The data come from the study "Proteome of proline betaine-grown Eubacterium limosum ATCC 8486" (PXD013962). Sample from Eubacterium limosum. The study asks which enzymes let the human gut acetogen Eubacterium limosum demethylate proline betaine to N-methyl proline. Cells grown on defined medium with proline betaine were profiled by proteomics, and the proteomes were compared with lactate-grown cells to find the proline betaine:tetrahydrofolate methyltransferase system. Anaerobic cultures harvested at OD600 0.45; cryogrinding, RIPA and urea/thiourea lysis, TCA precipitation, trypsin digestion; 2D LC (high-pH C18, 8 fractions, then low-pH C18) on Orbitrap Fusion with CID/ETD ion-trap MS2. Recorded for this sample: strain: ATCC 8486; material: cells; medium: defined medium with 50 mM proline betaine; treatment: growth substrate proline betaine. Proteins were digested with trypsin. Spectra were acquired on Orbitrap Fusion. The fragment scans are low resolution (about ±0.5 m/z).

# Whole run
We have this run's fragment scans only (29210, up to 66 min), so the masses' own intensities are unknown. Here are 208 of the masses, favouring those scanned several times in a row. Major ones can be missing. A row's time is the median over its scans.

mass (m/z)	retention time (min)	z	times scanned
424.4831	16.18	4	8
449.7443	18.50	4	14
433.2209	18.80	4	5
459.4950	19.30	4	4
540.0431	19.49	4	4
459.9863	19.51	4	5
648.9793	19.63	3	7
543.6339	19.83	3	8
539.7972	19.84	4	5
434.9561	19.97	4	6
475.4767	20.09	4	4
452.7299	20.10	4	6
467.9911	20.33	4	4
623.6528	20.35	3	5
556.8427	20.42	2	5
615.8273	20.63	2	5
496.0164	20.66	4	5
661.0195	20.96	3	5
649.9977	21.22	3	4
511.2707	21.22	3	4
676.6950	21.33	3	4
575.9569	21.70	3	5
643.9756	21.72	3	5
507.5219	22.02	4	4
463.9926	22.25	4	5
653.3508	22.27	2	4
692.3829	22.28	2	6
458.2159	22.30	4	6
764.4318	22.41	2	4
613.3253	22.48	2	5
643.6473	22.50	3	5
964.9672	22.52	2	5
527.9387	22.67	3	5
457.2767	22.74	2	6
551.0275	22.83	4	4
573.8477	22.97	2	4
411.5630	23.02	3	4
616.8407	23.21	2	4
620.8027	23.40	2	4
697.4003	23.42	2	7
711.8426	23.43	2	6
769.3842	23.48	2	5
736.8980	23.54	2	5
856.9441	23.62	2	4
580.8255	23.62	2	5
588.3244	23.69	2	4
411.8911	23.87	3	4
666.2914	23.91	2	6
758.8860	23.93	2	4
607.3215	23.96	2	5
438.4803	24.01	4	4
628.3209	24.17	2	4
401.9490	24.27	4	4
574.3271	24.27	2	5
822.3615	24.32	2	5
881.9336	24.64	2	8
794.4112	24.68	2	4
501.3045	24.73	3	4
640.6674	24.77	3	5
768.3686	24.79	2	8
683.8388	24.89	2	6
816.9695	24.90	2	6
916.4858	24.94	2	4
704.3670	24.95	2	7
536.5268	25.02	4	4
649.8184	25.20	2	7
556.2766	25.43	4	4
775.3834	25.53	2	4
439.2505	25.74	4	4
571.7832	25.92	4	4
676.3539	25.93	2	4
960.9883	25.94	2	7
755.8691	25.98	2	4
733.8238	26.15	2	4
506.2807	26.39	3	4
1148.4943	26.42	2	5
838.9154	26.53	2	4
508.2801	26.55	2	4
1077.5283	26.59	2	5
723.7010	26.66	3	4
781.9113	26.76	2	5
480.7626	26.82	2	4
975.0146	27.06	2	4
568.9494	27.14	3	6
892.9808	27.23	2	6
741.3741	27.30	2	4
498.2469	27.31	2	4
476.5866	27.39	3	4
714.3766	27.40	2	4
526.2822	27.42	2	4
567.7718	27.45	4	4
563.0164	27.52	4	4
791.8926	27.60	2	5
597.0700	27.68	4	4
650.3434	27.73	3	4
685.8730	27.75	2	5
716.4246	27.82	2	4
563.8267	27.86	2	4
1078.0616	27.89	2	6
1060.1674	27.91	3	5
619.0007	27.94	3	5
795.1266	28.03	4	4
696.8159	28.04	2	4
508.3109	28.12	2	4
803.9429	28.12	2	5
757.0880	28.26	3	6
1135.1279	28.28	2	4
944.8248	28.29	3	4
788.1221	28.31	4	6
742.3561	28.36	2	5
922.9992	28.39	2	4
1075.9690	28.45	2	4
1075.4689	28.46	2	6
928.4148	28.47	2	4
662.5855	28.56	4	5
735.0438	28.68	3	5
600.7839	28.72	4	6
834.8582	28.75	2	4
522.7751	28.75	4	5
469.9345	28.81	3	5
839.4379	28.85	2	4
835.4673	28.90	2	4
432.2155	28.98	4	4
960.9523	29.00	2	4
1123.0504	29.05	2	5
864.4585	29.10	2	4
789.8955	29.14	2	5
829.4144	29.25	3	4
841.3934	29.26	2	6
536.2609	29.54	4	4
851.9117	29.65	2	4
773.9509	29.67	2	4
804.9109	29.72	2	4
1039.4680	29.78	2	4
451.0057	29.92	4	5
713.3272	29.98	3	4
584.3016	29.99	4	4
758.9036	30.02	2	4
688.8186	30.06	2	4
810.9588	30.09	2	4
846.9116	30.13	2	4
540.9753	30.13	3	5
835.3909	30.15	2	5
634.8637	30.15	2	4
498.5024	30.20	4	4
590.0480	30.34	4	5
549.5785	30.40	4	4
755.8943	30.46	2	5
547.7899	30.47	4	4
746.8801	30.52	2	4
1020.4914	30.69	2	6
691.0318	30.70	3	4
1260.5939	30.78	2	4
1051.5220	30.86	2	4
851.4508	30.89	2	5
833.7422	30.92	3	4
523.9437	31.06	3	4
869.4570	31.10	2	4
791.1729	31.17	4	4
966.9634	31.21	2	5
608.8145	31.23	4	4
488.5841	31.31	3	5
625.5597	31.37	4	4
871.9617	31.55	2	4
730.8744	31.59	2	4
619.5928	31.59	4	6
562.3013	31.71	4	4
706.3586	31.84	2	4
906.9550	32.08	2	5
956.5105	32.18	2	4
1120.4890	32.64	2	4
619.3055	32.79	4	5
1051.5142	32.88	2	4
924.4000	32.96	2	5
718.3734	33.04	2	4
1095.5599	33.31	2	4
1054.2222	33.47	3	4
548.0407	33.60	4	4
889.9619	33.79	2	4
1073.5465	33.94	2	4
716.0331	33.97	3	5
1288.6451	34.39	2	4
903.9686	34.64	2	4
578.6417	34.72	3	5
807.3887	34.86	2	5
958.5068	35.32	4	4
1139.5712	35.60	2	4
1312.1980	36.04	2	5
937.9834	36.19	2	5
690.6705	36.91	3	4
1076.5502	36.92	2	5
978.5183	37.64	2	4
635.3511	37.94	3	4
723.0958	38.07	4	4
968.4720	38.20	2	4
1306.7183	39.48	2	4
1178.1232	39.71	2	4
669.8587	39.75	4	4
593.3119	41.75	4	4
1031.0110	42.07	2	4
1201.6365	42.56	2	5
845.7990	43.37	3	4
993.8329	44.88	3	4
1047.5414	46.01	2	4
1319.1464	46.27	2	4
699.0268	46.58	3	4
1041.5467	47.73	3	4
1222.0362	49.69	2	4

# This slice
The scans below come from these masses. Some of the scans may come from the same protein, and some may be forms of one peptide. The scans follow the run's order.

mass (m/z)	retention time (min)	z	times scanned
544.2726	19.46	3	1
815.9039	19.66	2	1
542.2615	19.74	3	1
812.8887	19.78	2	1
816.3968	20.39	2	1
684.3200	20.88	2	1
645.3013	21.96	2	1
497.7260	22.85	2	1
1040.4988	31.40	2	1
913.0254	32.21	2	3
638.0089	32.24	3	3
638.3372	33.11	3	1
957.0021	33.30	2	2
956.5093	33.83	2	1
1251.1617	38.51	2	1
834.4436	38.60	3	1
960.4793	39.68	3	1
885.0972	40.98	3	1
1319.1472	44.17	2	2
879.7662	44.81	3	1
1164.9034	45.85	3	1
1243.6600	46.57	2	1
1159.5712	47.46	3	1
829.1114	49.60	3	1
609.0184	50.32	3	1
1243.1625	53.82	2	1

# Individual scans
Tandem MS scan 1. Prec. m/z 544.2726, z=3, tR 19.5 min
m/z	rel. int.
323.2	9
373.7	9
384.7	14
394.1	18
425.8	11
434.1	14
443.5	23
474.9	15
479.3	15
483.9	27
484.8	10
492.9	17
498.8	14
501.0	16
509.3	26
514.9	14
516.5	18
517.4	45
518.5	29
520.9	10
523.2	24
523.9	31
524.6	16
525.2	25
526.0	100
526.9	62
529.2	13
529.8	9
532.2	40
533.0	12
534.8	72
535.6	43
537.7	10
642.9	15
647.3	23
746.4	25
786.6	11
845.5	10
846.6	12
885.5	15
Fragment annotation: 532.2 (y5); 647.3 (y6); 746.4 (y7); 373.7 (y7(2+)); 845.5 (y8); 885.5 (b8); 443.5 (b8(2+)); 492.9 (b9(2+)); 642.9 (b12(2+)); 384.7 (b7-H2O(2+)); 483.9 (b9-H2O(2+))
Peptide call: VDKDNTIVVDGQGDR - 0.99

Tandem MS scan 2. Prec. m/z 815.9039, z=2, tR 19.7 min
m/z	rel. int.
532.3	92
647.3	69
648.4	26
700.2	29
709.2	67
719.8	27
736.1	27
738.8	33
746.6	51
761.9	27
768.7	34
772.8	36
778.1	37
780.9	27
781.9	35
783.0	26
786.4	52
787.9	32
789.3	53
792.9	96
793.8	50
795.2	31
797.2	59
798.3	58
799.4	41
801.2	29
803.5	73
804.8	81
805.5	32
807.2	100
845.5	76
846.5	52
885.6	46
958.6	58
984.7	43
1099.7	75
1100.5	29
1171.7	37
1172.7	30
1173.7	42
The same neutral mass as scan 1, in a different charge state and at about the same time. The peaks in common include scan 1's b8, y5, y6, y7 and y8.
Fragment annotation: 532.3 (y5); 647.3 (y6); 746.6 (y7); 845.5 (y8); 958.6 (y9); 1173.7 (y11); 709.2 (y13(2+)); 786.4 (b7); 885.6 (b8); 984.7 (b9); 1099.7 (b10); 700.2 (y13-H2O(2+)); 807.2 (precursor-H2O(2+)); 648.4 (y6 iso1); 846.5 (y8 iso1); 1100.5 (b10 iso1)
Peptide call: VDKDNTIVVDGQGDR - 0.99

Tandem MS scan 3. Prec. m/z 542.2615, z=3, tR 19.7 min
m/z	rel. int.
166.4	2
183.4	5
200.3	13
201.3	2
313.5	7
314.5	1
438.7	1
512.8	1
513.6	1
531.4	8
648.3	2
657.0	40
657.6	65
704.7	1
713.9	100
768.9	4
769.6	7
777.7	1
Fragment annotation: 657.0 (y11(2+)); 200.3 (b2)
Peptide call: AQIPETTSDYDKEK - 0.60

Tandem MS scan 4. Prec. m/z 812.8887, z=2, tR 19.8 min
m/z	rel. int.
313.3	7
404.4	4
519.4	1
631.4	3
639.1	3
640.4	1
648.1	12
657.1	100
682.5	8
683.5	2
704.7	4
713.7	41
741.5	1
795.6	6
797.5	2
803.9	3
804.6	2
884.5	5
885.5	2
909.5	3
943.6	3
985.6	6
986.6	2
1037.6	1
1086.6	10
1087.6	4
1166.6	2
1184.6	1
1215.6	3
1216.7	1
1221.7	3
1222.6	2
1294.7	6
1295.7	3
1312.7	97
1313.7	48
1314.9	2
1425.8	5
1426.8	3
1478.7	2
Fragment annotation: 404.4 (y3); 519.4 (y4); 682.5 (y5); 797.5 (y6); 884.5 (y7); 985.6 (y8); 1086.6 (y9); 1215.6 (y10); 1312.7 (y11); 657.1 (y11(2+)); 1425.8 (y12); 713.7 (y12(2+)); 313.3 (b3); 640.4 (b6); 741.5 (b7); 943.6 (b9); 1221.7 (b11); 1478.7 (b13); 1294.7 (y11-H2O); 648.1 (y11-H2O(2+)); 803.9 (precursor-H2O(2+)); 683.5 (y5 iso1); 885.5 (y7 iso1); 986.6 (y8 iso1); 1087.6 (y9 iso1); 1216.7 (y10 iso1); 1222.6 (b11 iso1); 1313.7 (y11 iso1); 1426.8 (y12 iso1)
Peptide call: AQIPETTSDYDKEK - 0.99

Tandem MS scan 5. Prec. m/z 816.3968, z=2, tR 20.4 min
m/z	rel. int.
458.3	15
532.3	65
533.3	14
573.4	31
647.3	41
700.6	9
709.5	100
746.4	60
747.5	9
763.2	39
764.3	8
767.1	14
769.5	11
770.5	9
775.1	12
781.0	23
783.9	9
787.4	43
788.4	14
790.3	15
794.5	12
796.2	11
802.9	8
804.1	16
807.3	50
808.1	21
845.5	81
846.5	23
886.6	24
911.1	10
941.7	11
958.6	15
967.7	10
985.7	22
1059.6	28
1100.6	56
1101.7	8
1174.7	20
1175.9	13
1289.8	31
Relative to scan 1, this peptide measures about 0.98 Da heavier. The peaks in common include that scan's y5, y6, y7 and y8.
Fragment annotation: 532.3 (y5); 647.3 (y6); 746.4 (y7); 845.5 (y8); 958.6 (y9); 1059.6 (y10); 1174.7 (y11); 1289.8 (y12); 709.5 (y13(2+)); 767.1 (y14(2+)); 458.3 (b4); 573.4 (b5); 787.4 (b7); 886.6 (b8); 985.7 (b9); 1100.6 (b10); 700.6 (y13-H2O(2+)); 769.5 (b7-H2O); 967.7 (b9-H2O); 807.3 (precursor-H2O(2+)); 533.3 (y5 iso1); 747.5 (y7 iso1); 788.4 (b7 iso1); 846.5 (y8 iso1); 1101.7 (b10 iso1); 1175.9 (y11 iso1)
Peptide call: VDKDN[Deamidated]TIVVDGQGDR - 0.99

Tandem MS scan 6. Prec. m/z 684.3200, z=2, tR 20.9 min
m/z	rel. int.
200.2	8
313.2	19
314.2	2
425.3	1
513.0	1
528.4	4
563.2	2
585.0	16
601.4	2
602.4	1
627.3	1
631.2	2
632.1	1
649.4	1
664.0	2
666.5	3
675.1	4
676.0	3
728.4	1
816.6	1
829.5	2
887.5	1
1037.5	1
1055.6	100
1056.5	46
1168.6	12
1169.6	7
Relative to scan 4, this peptide measures about 257.14 Da lighter. Shared peaks include scan 4's b3. Moved by the same mass, divided by the ion's charge: that scan's y5 to 425.3 (y3 here), y7 to 627.3 (y5 here), y11 to 1055.6 (y9 here), y11(2+) to 528.4 (y9(2+) here), y12 to 1168.6 (y10 here).
Fragment annotation: 425.3 (y3); 627.3 (y5); 1055.6 (y9); 528.4 (y9(2+)); 1168.6 (y10); 585.0 (y10(2+)); 200.2 (b2); 313.2 (b3); 1037.5 (y9-H2O); 1056.5 (y9 iso1); 1169.6 (y10 iso1)
Peptide call: AQIPETTSDYDK - 0.99

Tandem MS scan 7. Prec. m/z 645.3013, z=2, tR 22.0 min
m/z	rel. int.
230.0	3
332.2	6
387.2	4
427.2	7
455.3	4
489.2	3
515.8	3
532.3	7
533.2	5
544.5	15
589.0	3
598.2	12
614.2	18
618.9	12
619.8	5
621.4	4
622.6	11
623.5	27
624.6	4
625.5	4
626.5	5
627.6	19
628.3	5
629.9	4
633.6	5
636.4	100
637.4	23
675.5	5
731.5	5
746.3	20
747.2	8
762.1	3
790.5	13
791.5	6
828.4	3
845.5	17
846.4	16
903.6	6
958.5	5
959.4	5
Relative to scan 5, this peptide measures about 342.19 Da lighter. The peaks in common include that scan's y5, y7, y8 and y9. Shifted by that mass: that scan's b8 to 544.5 (b5 here).
Fragment annotation: 532.3 (y5); 746.3 (y7); 845.5 (y8); 958.5 (y9); 332.2 (b3); 544.5 (b5); 828.4 (y8-NH3); 427.2 (b4-H2O); 636.4 (precursor-H2O(2+)); 747.2 (y7 iso1)
Peptide call: DN[Deamidated]TIVVDGQGDR - 0.75

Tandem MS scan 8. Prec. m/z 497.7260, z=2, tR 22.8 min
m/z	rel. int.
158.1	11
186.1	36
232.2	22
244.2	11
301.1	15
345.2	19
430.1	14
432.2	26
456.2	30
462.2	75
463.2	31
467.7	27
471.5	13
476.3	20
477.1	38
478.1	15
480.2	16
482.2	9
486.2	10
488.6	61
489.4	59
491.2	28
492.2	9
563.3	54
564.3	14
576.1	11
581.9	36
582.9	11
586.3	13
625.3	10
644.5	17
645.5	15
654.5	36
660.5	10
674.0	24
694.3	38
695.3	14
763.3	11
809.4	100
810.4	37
Fragment annotation: 232.2 (y2); 345.2 (y3); 476.3 (y4); 563.3 (y5); 694.3 (y6); 809.4 (y7); 186.1 (b2); 301.1 (b3); 432.2 (b4); 763.3 (b7); 158.1 (a2 or y1-NH3); 488.6 (precursor-H2O(2+)); 564.3 (y5 iso1); 695.3 (y6 iso1); 810.4 (y7 iso1)
Peptide call: NADMSMLGR - 0.99

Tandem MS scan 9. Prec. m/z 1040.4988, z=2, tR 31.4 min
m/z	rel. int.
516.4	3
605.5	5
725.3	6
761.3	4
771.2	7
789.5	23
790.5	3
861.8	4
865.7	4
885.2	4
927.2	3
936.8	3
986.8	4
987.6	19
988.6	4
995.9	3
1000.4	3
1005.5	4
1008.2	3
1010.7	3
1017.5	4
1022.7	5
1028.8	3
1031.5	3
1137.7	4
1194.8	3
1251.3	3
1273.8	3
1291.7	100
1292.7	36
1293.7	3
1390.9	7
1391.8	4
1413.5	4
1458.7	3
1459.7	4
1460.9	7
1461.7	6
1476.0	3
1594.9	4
Fragment annotation: 605.5 (y5); 865.7 (y7); 1137.7 (y11); 1194.8 (y12); 1291.7 (y13); 1390.9 (y14); 1594.9 (y16); 927.2 (y18(2+)); 789.5 (b8); 1273.8 (y13-H2O); 790.5 (b8 iso1); 1292.7 (y13 iso1); 1391.8 (y14 iso1)
Peptide call: AGVEEGM[Oxidation]VPGGGSAFIETLDK - 0.99

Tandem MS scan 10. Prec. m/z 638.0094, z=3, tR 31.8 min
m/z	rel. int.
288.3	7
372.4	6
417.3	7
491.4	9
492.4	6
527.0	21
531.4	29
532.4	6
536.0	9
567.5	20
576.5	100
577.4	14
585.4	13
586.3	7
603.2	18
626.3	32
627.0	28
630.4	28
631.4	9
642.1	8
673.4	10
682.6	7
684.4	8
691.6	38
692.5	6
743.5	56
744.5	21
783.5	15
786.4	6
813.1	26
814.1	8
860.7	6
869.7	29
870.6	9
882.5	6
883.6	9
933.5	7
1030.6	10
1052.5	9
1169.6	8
Fragment annotation: 288.3 (y2); 417.3 (y3); 531.4 (y4); 630.4 (y5); 743.5 (y6); 372.4 (y6(2+)); 684.4 (b7); 536.0 (b11(2+)); 1169.6 (b12); 585.4 (b12(2+)); 642.1 (b13(2+)); 691.6 (b14(2+)); 813.1 (b16(2+)); 869.7 (b17(2+)); 883.6 (y17-H2O(2+)); 1052.5 (b11-H2O); 527.0 (b11-H2O(2+)); 576.5 (b12-H2O(2+)); 682.6 (b14-H2O(2+)); 860.7 (b17-H2O(2+)); 532.4 (y4 iso1); 631.4 (y5 iso1); 744.5 (y6 iso1)
Peptide call: QIAENAGLEGSVIVNELR - 0.90

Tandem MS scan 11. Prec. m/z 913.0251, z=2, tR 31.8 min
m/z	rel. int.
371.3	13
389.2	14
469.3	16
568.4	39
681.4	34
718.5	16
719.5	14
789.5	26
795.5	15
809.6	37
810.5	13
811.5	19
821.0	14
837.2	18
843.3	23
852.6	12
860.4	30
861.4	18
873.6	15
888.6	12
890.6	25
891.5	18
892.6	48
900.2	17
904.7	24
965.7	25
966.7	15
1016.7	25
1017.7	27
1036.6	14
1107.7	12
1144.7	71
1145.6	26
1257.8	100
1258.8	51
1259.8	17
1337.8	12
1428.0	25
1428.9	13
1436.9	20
Fragment annotation: 389.2 (y3); 718.5 (y6); 789.5 (y7); 860.4 (y8); 1016.7 (y10); 1144.7 (y11); 1257.8 (y12); 1428.0 (y14); 821.0 (y17(2+)); 469.3 (b6); 568.4 (b7); 681.4 (b8); 809.6 (b9); 965.7 (b11); 1036.6 (b12); 1107.7 (b13); 1337.8 (b15); 1436.9 (b16); 371.3 (y3-H2O); 890.6 (b10-H2O); 810.5 (b9 iso1); 861.4 (y8 iso1); 891.5 (b10-H2O iso1); 966.7 (b11 iso1); 1145.6 (y11 iso1); 1258.8 (y12 iso1); 1428.9 (y14 iso1)
Peptide call: LAGGVAVIQVGAATEVELK - 0.99

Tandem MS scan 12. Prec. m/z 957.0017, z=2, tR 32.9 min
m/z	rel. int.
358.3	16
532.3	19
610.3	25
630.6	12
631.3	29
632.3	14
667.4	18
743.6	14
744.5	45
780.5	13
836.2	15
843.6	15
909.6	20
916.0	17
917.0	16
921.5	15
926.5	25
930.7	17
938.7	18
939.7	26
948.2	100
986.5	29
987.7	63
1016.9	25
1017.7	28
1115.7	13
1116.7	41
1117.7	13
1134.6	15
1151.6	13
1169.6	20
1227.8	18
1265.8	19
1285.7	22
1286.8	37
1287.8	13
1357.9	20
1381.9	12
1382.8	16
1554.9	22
Fragment annotation: 532.3 (y4); 631.3 (y5); 744.5 (y6); 843.6 (y7); 930.7 (y8); 987.7 (y9); 1116.7 (y10); 1286.8 (y12); 1357.9 (y13); 926.5 (b9); 1169.6 (b12); 1381.9 (b14); 610.3 (b6-NH3); 667.4 (b7-NH3); 780.5 (b8-NH3); 909.6 (b9-NH3); 1151.6 (b12-H2O); 1265.8 (b13-NH3); 948.2 (precursor-H2O(2+)); 632.3 (y5 iso1); 1117.7 (y10 iso1); 1287.8 (y12 iso1)
Peptide call: QIAENAGLEGSVIVN[Deamidated]ELR - 0.95

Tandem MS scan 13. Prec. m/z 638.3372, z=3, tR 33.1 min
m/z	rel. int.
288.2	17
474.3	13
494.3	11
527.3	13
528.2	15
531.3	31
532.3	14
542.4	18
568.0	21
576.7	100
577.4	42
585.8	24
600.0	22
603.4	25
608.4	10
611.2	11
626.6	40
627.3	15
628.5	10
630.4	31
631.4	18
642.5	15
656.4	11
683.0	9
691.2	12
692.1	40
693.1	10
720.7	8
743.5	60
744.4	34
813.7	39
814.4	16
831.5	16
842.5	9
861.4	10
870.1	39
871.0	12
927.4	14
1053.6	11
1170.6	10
Relative to scan 10, this peptide measures about 0.98 Da heavier. Shared peaks include scan 10's b12(2+), b13(2+), b14(2+), b17(2+), y2, y4, y5 and y6.
Fragment annotation: 288.2 (y2); 531.3 (y4); 630.4 (y5); 743.5 (y6); 842.5 (y7); 494.3 (y9(2+)); 927.4 (b9); 1170.6 (b12); 585.8 (b12(2+)); 642.5 (b13(2+)); 692.1 (b14(2+)); 813.7 (b16(2+)); 870.1 (b17(2+)); 611.2 (b6-NH3); 527.3 (b11-H2O(2+)); 576.7 (b12-H2O(2+)); 683.0 (b14-H2O(2+)); 532.3 (y4 iso1); 744.4 (y6 iso1)
Peptide call: QIAEN[Deamidated]AGLEGSVIVNELR - 0.55 or Q[Deamidated]IAENAGLEGSVIVNELR - 0.35
Positional isomers that this scan does not fully resolve.

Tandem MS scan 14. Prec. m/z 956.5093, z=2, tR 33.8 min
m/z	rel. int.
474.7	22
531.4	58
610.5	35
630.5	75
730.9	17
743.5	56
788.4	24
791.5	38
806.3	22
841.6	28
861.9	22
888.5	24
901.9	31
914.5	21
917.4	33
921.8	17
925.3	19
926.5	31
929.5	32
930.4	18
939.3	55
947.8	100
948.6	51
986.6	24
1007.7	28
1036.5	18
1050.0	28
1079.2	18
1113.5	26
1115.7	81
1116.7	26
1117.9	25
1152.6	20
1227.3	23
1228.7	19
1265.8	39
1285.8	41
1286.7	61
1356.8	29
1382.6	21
Same neutral mass as scan 10, in a different charge state, but 2 min later. The peaks in common include scan 10's y4, y5 and y6.
Fragment annotation: 531.4 (y4); 630.5 (y5); 743.5 (y6); 929.5 (y8); 986.6 (y9); 1115.7 (y10); 1228.7 (y11); 1285.8 (y12); 1356.8 (y13); 926.5 (b9); 1152.6 (b12-NH3); 947.8 (precursor-H2O(2+)); 930.4 (y8 iso1); 1116.7 (y10 iso1)
Peptide call: QIAENAGLEGSVIVNELR - 0.99

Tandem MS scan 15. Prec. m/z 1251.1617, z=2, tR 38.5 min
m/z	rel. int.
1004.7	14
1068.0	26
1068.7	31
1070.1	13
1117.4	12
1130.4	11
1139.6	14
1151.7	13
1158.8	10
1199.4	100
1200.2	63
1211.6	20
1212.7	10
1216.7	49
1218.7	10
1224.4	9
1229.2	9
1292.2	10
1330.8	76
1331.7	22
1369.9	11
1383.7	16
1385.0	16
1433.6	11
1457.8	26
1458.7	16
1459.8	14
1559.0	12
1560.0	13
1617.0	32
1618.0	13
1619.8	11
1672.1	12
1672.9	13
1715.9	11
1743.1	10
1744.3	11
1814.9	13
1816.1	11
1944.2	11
Fragment annotation: 1457.8 (y14); 1559.0 (y15); 1672.1 (y16); 1743.1 (y17); 1158.8 (b12); 1458.7 (y14 iso1); 1560.0 (y15 iso1); 1672.9 (y16 iso1); 1744.3 (y17 iso1)
Peptide call: AM[Oxidation]LQDIAALTGGQVISEEVGLELK - 0.60

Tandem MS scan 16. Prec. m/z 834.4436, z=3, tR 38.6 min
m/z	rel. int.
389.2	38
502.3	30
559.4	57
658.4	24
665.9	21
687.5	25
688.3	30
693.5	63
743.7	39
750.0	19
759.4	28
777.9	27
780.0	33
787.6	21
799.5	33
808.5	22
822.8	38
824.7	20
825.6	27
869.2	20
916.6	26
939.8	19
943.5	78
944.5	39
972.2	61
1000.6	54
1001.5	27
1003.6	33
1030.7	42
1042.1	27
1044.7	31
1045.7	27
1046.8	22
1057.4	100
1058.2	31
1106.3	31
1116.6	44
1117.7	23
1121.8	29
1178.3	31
Fragment annotation: 389.2 (y3); 502.3 (y4); 559.4 (y5); 658.4 (y6); 787.6 (y7); 916.6 (y8); 1003.6 (y9); 1116.6 (y10); 780.0 (y15(2+)); 688.3 (b6); 759.4 (b7); 943.5 (b9); 1044.7 (b10); 693.5 (b14(2+)); 750.0 (b15(2+)); 972.2 (b19(2+)); 1000.6 (b20(2+)); 1057.4 (b21(2+)); 1121.8 (b22(2+)); 1178.3 (b23(2+)); 944.5 (b9 iso1); 1117.7 (y10 iso1)
Peptide call: AM[Oxidation]LQDIAALTGGQVISEEVGLELK - 0.99

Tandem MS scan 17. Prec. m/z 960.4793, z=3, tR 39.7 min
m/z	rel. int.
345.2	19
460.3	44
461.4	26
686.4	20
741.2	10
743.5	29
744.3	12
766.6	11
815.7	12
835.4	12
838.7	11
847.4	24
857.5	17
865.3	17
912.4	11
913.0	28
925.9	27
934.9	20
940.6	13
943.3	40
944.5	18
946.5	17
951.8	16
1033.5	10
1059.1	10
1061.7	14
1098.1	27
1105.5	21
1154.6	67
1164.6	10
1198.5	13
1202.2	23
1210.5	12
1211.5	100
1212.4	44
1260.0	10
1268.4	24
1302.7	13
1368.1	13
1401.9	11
Fragment annotation: 345.2 (y3); 460.3 (y4); 686.4 (y6); 743.5 (y7); 912.4 (b18(2+)); 1033.5 (b20(2+)); 1210.5 (b24(2+)); 1268.4 (b25(2+)); 946.5 (a10); 744.3 (y7 iso1)
Peptide call: NKDAGVGFNAATGEFVNMIEAGIIDPTK - 0.90

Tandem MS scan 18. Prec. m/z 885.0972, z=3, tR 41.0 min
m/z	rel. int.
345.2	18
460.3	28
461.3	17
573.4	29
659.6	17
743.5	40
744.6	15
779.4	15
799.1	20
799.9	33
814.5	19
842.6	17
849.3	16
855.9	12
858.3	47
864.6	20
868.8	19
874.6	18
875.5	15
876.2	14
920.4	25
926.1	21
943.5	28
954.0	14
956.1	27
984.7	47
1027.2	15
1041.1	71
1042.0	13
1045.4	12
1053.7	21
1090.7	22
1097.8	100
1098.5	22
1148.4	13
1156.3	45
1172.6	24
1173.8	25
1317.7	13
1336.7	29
Compared with scan 17, the neutral mass is about 226.15 Da lighter. Recurring here: that scan's y3, y4 and y7. Shifted by that mass, divided by the ion's charge: scan 17's b20(2+) to 920.4 (b18(2+) here), b24(2+) to 1097.8 (b22(2+) here).
Fragment annotation: 345.2 (y3); 460.3 (y4); 573.4 (y5); 743.5 (y7); 814.5 (y8); 1317.7 (y12); 926.1 (y17(2+)); 1156.3 (y22(2+)); 1336.7 (b14); 855.9 (b17(2+)); 920.4 (b18(2+)); 956.1 (b19(2+)); 984.7 (b20(2+)); 1041.1 (b21(2+)); 1097.8 (b22(2+)); 943.5 (b11-H2O or y9); 744.6 (y7 iso1)
Peptide call: DAGVGFNAATGEFVNM[Oxidation]IEAGIIDPTK - 0.90

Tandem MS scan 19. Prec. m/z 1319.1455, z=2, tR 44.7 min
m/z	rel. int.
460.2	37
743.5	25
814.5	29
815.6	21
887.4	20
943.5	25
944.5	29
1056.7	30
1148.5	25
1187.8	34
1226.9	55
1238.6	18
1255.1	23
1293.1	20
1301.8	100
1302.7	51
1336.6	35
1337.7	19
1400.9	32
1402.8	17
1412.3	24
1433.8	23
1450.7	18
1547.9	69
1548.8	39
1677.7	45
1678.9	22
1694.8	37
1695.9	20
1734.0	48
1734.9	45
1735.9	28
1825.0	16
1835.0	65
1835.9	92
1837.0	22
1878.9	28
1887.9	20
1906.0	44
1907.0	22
Relative to scan 18, this peptide measures about 15.99 Da lighter. Shared peaks include scan 18's b14, y4, y7 and y8. Moved by the same mass, divided by the ion's charge: that scan's y12 to 1301.8, y22(2+) to 1148.5.
Fragment annotation: 460.2 (y4); 743.5 (y7); 814.5 (y8); 943.5 (y9); 1056.7 (y10); 1187.8 (y11); 1301.8 (y12); 1400.9 (y13); 1547.9 (y14); 1734.0 (y16); 1835.0 (y17); 1906.0 (y18); 1148.5 (y22(2+)); 1336.6 (b14); 1450.7 (b15); 1694.8 (b17); 887.4 (b10-NH3); 944.5 (b11-NH3); 1433.8 (b15-NH3); 1302.7 (y12 iso1); 1337.7 (b14 iso1); 1548.8 (y14 iso1); 1695.9 (b17 iso1); 1734.9 (y16 iso1); 1835.9 (y17 iso1); 1907.0 (y18 iso1)
Peptide call: DAGVGFNAATGEFVNMIEAGIIDPTK - 0.99

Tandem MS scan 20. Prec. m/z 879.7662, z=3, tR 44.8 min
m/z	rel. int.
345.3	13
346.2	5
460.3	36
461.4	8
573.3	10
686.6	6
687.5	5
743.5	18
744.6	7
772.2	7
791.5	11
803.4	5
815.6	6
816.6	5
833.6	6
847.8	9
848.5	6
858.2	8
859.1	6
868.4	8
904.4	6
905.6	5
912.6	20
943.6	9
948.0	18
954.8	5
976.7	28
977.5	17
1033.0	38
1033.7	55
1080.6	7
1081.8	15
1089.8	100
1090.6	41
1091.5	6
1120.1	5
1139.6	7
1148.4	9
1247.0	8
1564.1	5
Same neutral mass as scan 19, in a different charge state and at about the same time. Shared peaks include scan 19's y4, y7, y9 and y22(2+).
Fragment annotation: 345.3 (y3); 460.3 (y4); 573.3 (y5); 686.6 (y6); 743.5 (y7); 943.6 (y9); 1148.4 (y22(2+)); 803.4 (b9); 904.4 (b10); 791.5 (b16(2+)); 847.8 (b17(2+)); 912.6 (b18(2+)); 948.0 (b19(2+)); 976.7 (b20(2+)); 1033.0 (b21(2+)); 1089.8 (b22(2+)); 1080.6 (b22-H2O(2+)); 461.4 (y4 iso1); 744.6 (y7 iso1)
Peptide call: DAGVGFNAATGEFVNMIEAGIIDPTK - 0.90

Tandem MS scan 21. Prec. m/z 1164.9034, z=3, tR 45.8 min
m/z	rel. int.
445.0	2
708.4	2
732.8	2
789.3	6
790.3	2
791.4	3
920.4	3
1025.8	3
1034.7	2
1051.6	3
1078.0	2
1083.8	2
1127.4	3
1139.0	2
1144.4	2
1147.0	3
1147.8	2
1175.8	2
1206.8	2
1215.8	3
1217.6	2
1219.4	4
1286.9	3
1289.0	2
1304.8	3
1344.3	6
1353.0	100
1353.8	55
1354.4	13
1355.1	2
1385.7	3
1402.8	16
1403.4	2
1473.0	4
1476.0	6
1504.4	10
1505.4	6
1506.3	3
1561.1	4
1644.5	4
Fragment annotation: 791.4 (y7); 920.4 (y8); 1353.0 (y26(2+)); 1504.4 (y29(2+)); 789.3 (b8); 1215.8 (b14); 790.3 (b8 iso1)
Peptide call: AGVEEGM[Oxidation]VPGGGSAFIETLDKVDALIETLEGDEK - 0.90

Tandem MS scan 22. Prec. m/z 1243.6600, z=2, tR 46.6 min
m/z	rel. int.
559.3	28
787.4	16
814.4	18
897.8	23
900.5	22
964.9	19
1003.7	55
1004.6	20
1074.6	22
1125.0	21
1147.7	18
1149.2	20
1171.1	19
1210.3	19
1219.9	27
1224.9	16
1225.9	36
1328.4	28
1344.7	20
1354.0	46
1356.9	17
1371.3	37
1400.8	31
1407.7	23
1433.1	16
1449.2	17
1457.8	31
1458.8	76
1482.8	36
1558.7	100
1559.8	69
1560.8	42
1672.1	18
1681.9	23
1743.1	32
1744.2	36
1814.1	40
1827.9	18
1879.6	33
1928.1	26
Fragment annotation: 787.4 (y7); 1003.7 (y9); 1400.8 (y13); 1457.8 (y14); 1558.7 (y15); 1672.1 (y16); 1743.1 (y17); 1814.1 (y18); 814.4 (b8); 1482.8 (b15); 1827.9 (b18); 1681.9 (b17-NH3); 559.3 (y5 or b5); 1004.6 (y9 iso1); 1559.8 (y15 iso1); 1744.2 (y17 iso1)
Peptide call: AMLQDIAALTGGQVISEEVGLELK isolated at M+1 - 0.90

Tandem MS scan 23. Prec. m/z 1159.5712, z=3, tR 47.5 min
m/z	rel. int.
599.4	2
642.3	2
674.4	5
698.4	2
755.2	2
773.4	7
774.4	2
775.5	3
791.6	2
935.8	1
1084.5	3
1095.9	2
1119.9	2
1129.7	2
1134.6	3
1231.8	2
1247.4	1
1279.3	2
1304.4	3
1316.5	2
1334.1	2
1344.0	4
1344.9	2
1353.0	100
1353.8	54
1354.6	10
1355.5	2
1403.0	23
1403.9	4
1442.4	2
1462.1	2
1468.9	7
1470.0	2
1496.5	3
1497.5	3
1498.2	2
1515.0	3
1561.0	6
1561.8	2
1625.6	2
Fragment annotation: 1304.4 (y25(2+)); 1353.0 (y26(2+)); 1496.5 (y29(2+)); 1561.0 (y30(2+)); 1625.6 (y31(2+)); 674.4 (b7); 755.2 (b8-H2O)
Peptide call: AGVEEGMVPGGGSAFIETLDKVDALIETLEGDEK - 0.90

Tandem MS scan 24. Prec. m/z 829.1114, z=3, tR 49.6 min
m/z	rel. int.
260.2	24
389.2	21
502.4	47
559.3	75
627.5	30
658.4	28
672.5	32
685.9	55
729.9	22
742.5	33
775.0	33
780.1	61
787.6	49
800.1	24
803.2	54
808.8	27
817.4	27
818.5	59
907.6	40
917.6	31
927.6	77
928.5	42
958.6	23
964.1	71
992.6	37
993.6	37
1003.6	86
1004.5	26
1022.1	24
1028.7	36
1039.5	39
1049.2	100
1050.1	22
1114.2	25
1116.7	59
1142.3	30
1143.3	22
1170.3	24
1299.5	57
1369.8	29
Compared with scan 16, this peptide measures about 16.00 Da lighter. The peaks in common include that scan's y3, y4, y6, y7, y9, y10 and y15(2+). Shifted by that mass, divided by the ion's charge: that scan's b9 to 927.6, b10 to 1028.7, b20(2+) to 992.6, b21(2+) to 1049.2, b23(2+) to 1170.3.
Fragment annotation: 260.2 (y2); 389.2 (y3); 502.4 (y4); 658.4 (y6); 787.6 (y7); 1003.6 (y9); 1116.7 (y10); 729.9 (y14(2+)); 780.1 (y15(2+)); 907.6 (y18(2+)); 1142.3 (y22(2+)); 927.6 (b9); 1028.7 (b10); 1369.8 (b14); 992.6 (b20(2+)); 1049.2 (b21(2+)); 1170.3 (b23(2+)); 559.3 (y5 or b5); 672.5 (b6 or y12(2+)); 964.1 (y19(2+) or b19(2+)); 928.5 (b9 iso1); 1004.5 (y9 iso1)
Peptide call: AMLQDIAALTGGQVISEEVGLELK - 0.99

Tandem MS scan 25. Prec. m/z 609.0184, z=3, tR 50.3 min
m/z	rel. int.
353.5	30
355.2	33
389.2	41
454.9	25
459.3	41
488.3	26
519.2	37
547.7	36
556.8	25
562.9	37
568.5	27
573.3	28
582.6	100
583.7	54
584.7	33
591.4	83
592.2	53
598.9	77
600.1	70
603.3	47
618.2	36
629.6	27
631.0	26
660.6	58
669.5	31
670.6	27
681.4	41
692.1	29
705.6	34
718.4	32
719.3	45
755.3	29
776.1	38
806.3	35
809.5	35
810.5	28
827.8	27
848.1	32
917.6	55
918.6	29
Same neutral mass as scan 11, in a different charge state, but 18 min later. Shared peaks include scan 11's b7, b8, b9, y3 and y6.
Fragment annotation: 389.2 (y3); 488.3 (y4); 718.4 (y6); 917.6 (y9); 459.3 (y9(2+)); 629.6 (y12(2+)); 568.5 (b7); 681.4 (b8); 809.5 (b9); 454.9 (b10(2+)); 669.5 (b15(2+)); 660.6 (b15-H2O(2+)); 603.3 (precursor-H2O(3+)); 918.6 (y9 iso1)
Peptide call: LAGGVAVIQVGAATEVELK - 0.90

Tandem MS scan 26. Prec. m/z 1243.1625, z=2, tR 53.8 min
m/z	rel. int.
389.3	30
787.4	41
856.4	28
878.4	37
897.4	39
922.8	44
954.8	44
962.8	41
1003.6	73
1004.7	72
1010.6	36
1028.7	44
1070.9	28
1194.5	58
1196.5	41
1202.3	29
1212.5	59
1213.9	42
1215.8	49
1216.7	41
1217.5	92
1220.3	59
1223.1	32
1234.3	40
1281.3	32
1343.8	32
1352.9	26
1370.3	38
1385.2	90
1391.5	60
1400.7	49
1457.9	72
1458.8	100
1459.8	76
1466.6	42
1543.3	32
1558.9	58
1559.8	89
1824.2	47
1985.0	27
The same neutral mass as scan 24, in a different charge state, but 4 min later. Shared peaks include that scan's b10, y3, y7 and y9.
Fragment annotation: 389.3 (y3); 787.4 (y7); 1003.6 (y9); 1215.8 (y11); 1343.8 (y12); 1400.7 (y13); 1457.9 (y14); 1558.9 (y15); 1028.7 (b10); 1010.6 (b10-H2O); 1352.9 (b14-NH3); 1234.3 (precursor-H2O(2+)); 1216.7 (y11 iso1)
Peptide call: AMLQDIAALTGGQVISEEVGLELK - 0.90

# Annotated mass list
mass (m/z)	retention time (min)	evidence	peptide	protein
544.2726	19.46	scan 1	VDKDNTIVVDGQGDR	groEL
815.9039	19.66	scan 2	VDKDNTIVVDGQGDR	groEL
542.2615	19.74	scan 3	AQIPETTSDYDKEK (uncertain)	groEL, if the peptide is right
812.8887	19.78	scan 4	AQIPETTSDYDKEK	groEL
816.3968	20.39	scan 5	VDKDN[Deamidated]TIVVDGQGDR	groEL
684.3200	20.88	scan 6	AQIPETTSDYDK	groEL
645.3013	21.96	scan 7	DN[Deamidated]TIVVDGQGDR (uncertain)	groEL, if the peptide is right
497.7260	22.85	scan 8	NADMSMLGR	groEL
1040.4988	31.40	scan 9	AGVEEGM[Oxidation]VPGGGSAFIETLDK	groEL
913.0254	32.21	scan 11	LAGGVAVIQVGAATEVELK	groEL
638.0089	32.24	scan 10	QIAENAGLEGSVIVNELR	groEL
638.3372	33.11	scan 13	QIAEN[Deamidated]AGLEGSVIVNELR (site uncertain)	groEL
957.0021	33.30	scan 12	QIAENAGLEGSVIVN[Deamidated]ELR	groEL
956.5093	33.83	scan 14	QIAENAGLEGSVIVNELR	groEL
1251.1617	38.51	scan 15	AM[Oxidation]LQDIAALTGGQVISEEVGLELK (uncertain)	groEL, if the peptide is right
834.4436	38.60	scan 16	AM[Oxidation]LQDIAALTGGQVISEEVGLELK	groEL
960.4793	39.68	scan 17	NKDAGVGFNAATGEFVNMIEAGIIDPTK	groEL
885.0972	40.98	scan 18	DAGVGFNAATGEFVNM[Oxidation]IEAGIIDPTK	groEL
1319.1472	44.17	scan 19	DAGVGFNAATGEFVNMIEAGIIDPTK	groEL
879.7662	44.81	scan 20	DAGVGFNAATGEFVNMIEAGIIDPTK	groEL
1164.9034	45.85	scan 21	AGVEEGM[Oxidation]VPGGGSAFIETLDKVDALIETLEGDEK	groEL
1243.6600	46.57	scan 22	AMLQDIAALTGGQVISEEVGLELK isolated at M+1	groEL
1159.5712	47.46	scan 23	AGVEEGMVPGGGSAFIETLDKVDALIETLEGDEK	groEL
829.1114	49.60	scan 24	AMLQDIAALTGGQVISEEVGLELK	groEL
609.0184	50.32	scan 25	LAGGVAVIQVGAATEVELK	groEL
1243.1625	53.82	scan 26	AMLQDIAALTGGQVISEEVGLELK	groEL

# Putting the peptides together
- Scans 1, 2, 4, 5, 6, 8, 9, 10, 11, 12, 13, 14, 16, 17, 18, 19, 20, 21, 22, 23, 24, 25 and 26: 11 peptides of Chaperonin GroEL (groEL, A0AAC9W3R0). These scans cover residues 285-317, 323-337, 349-362, 370-388, 403-436 and 452-497 of its 542 residues. Scans 3, 7 and 15 may belong here too.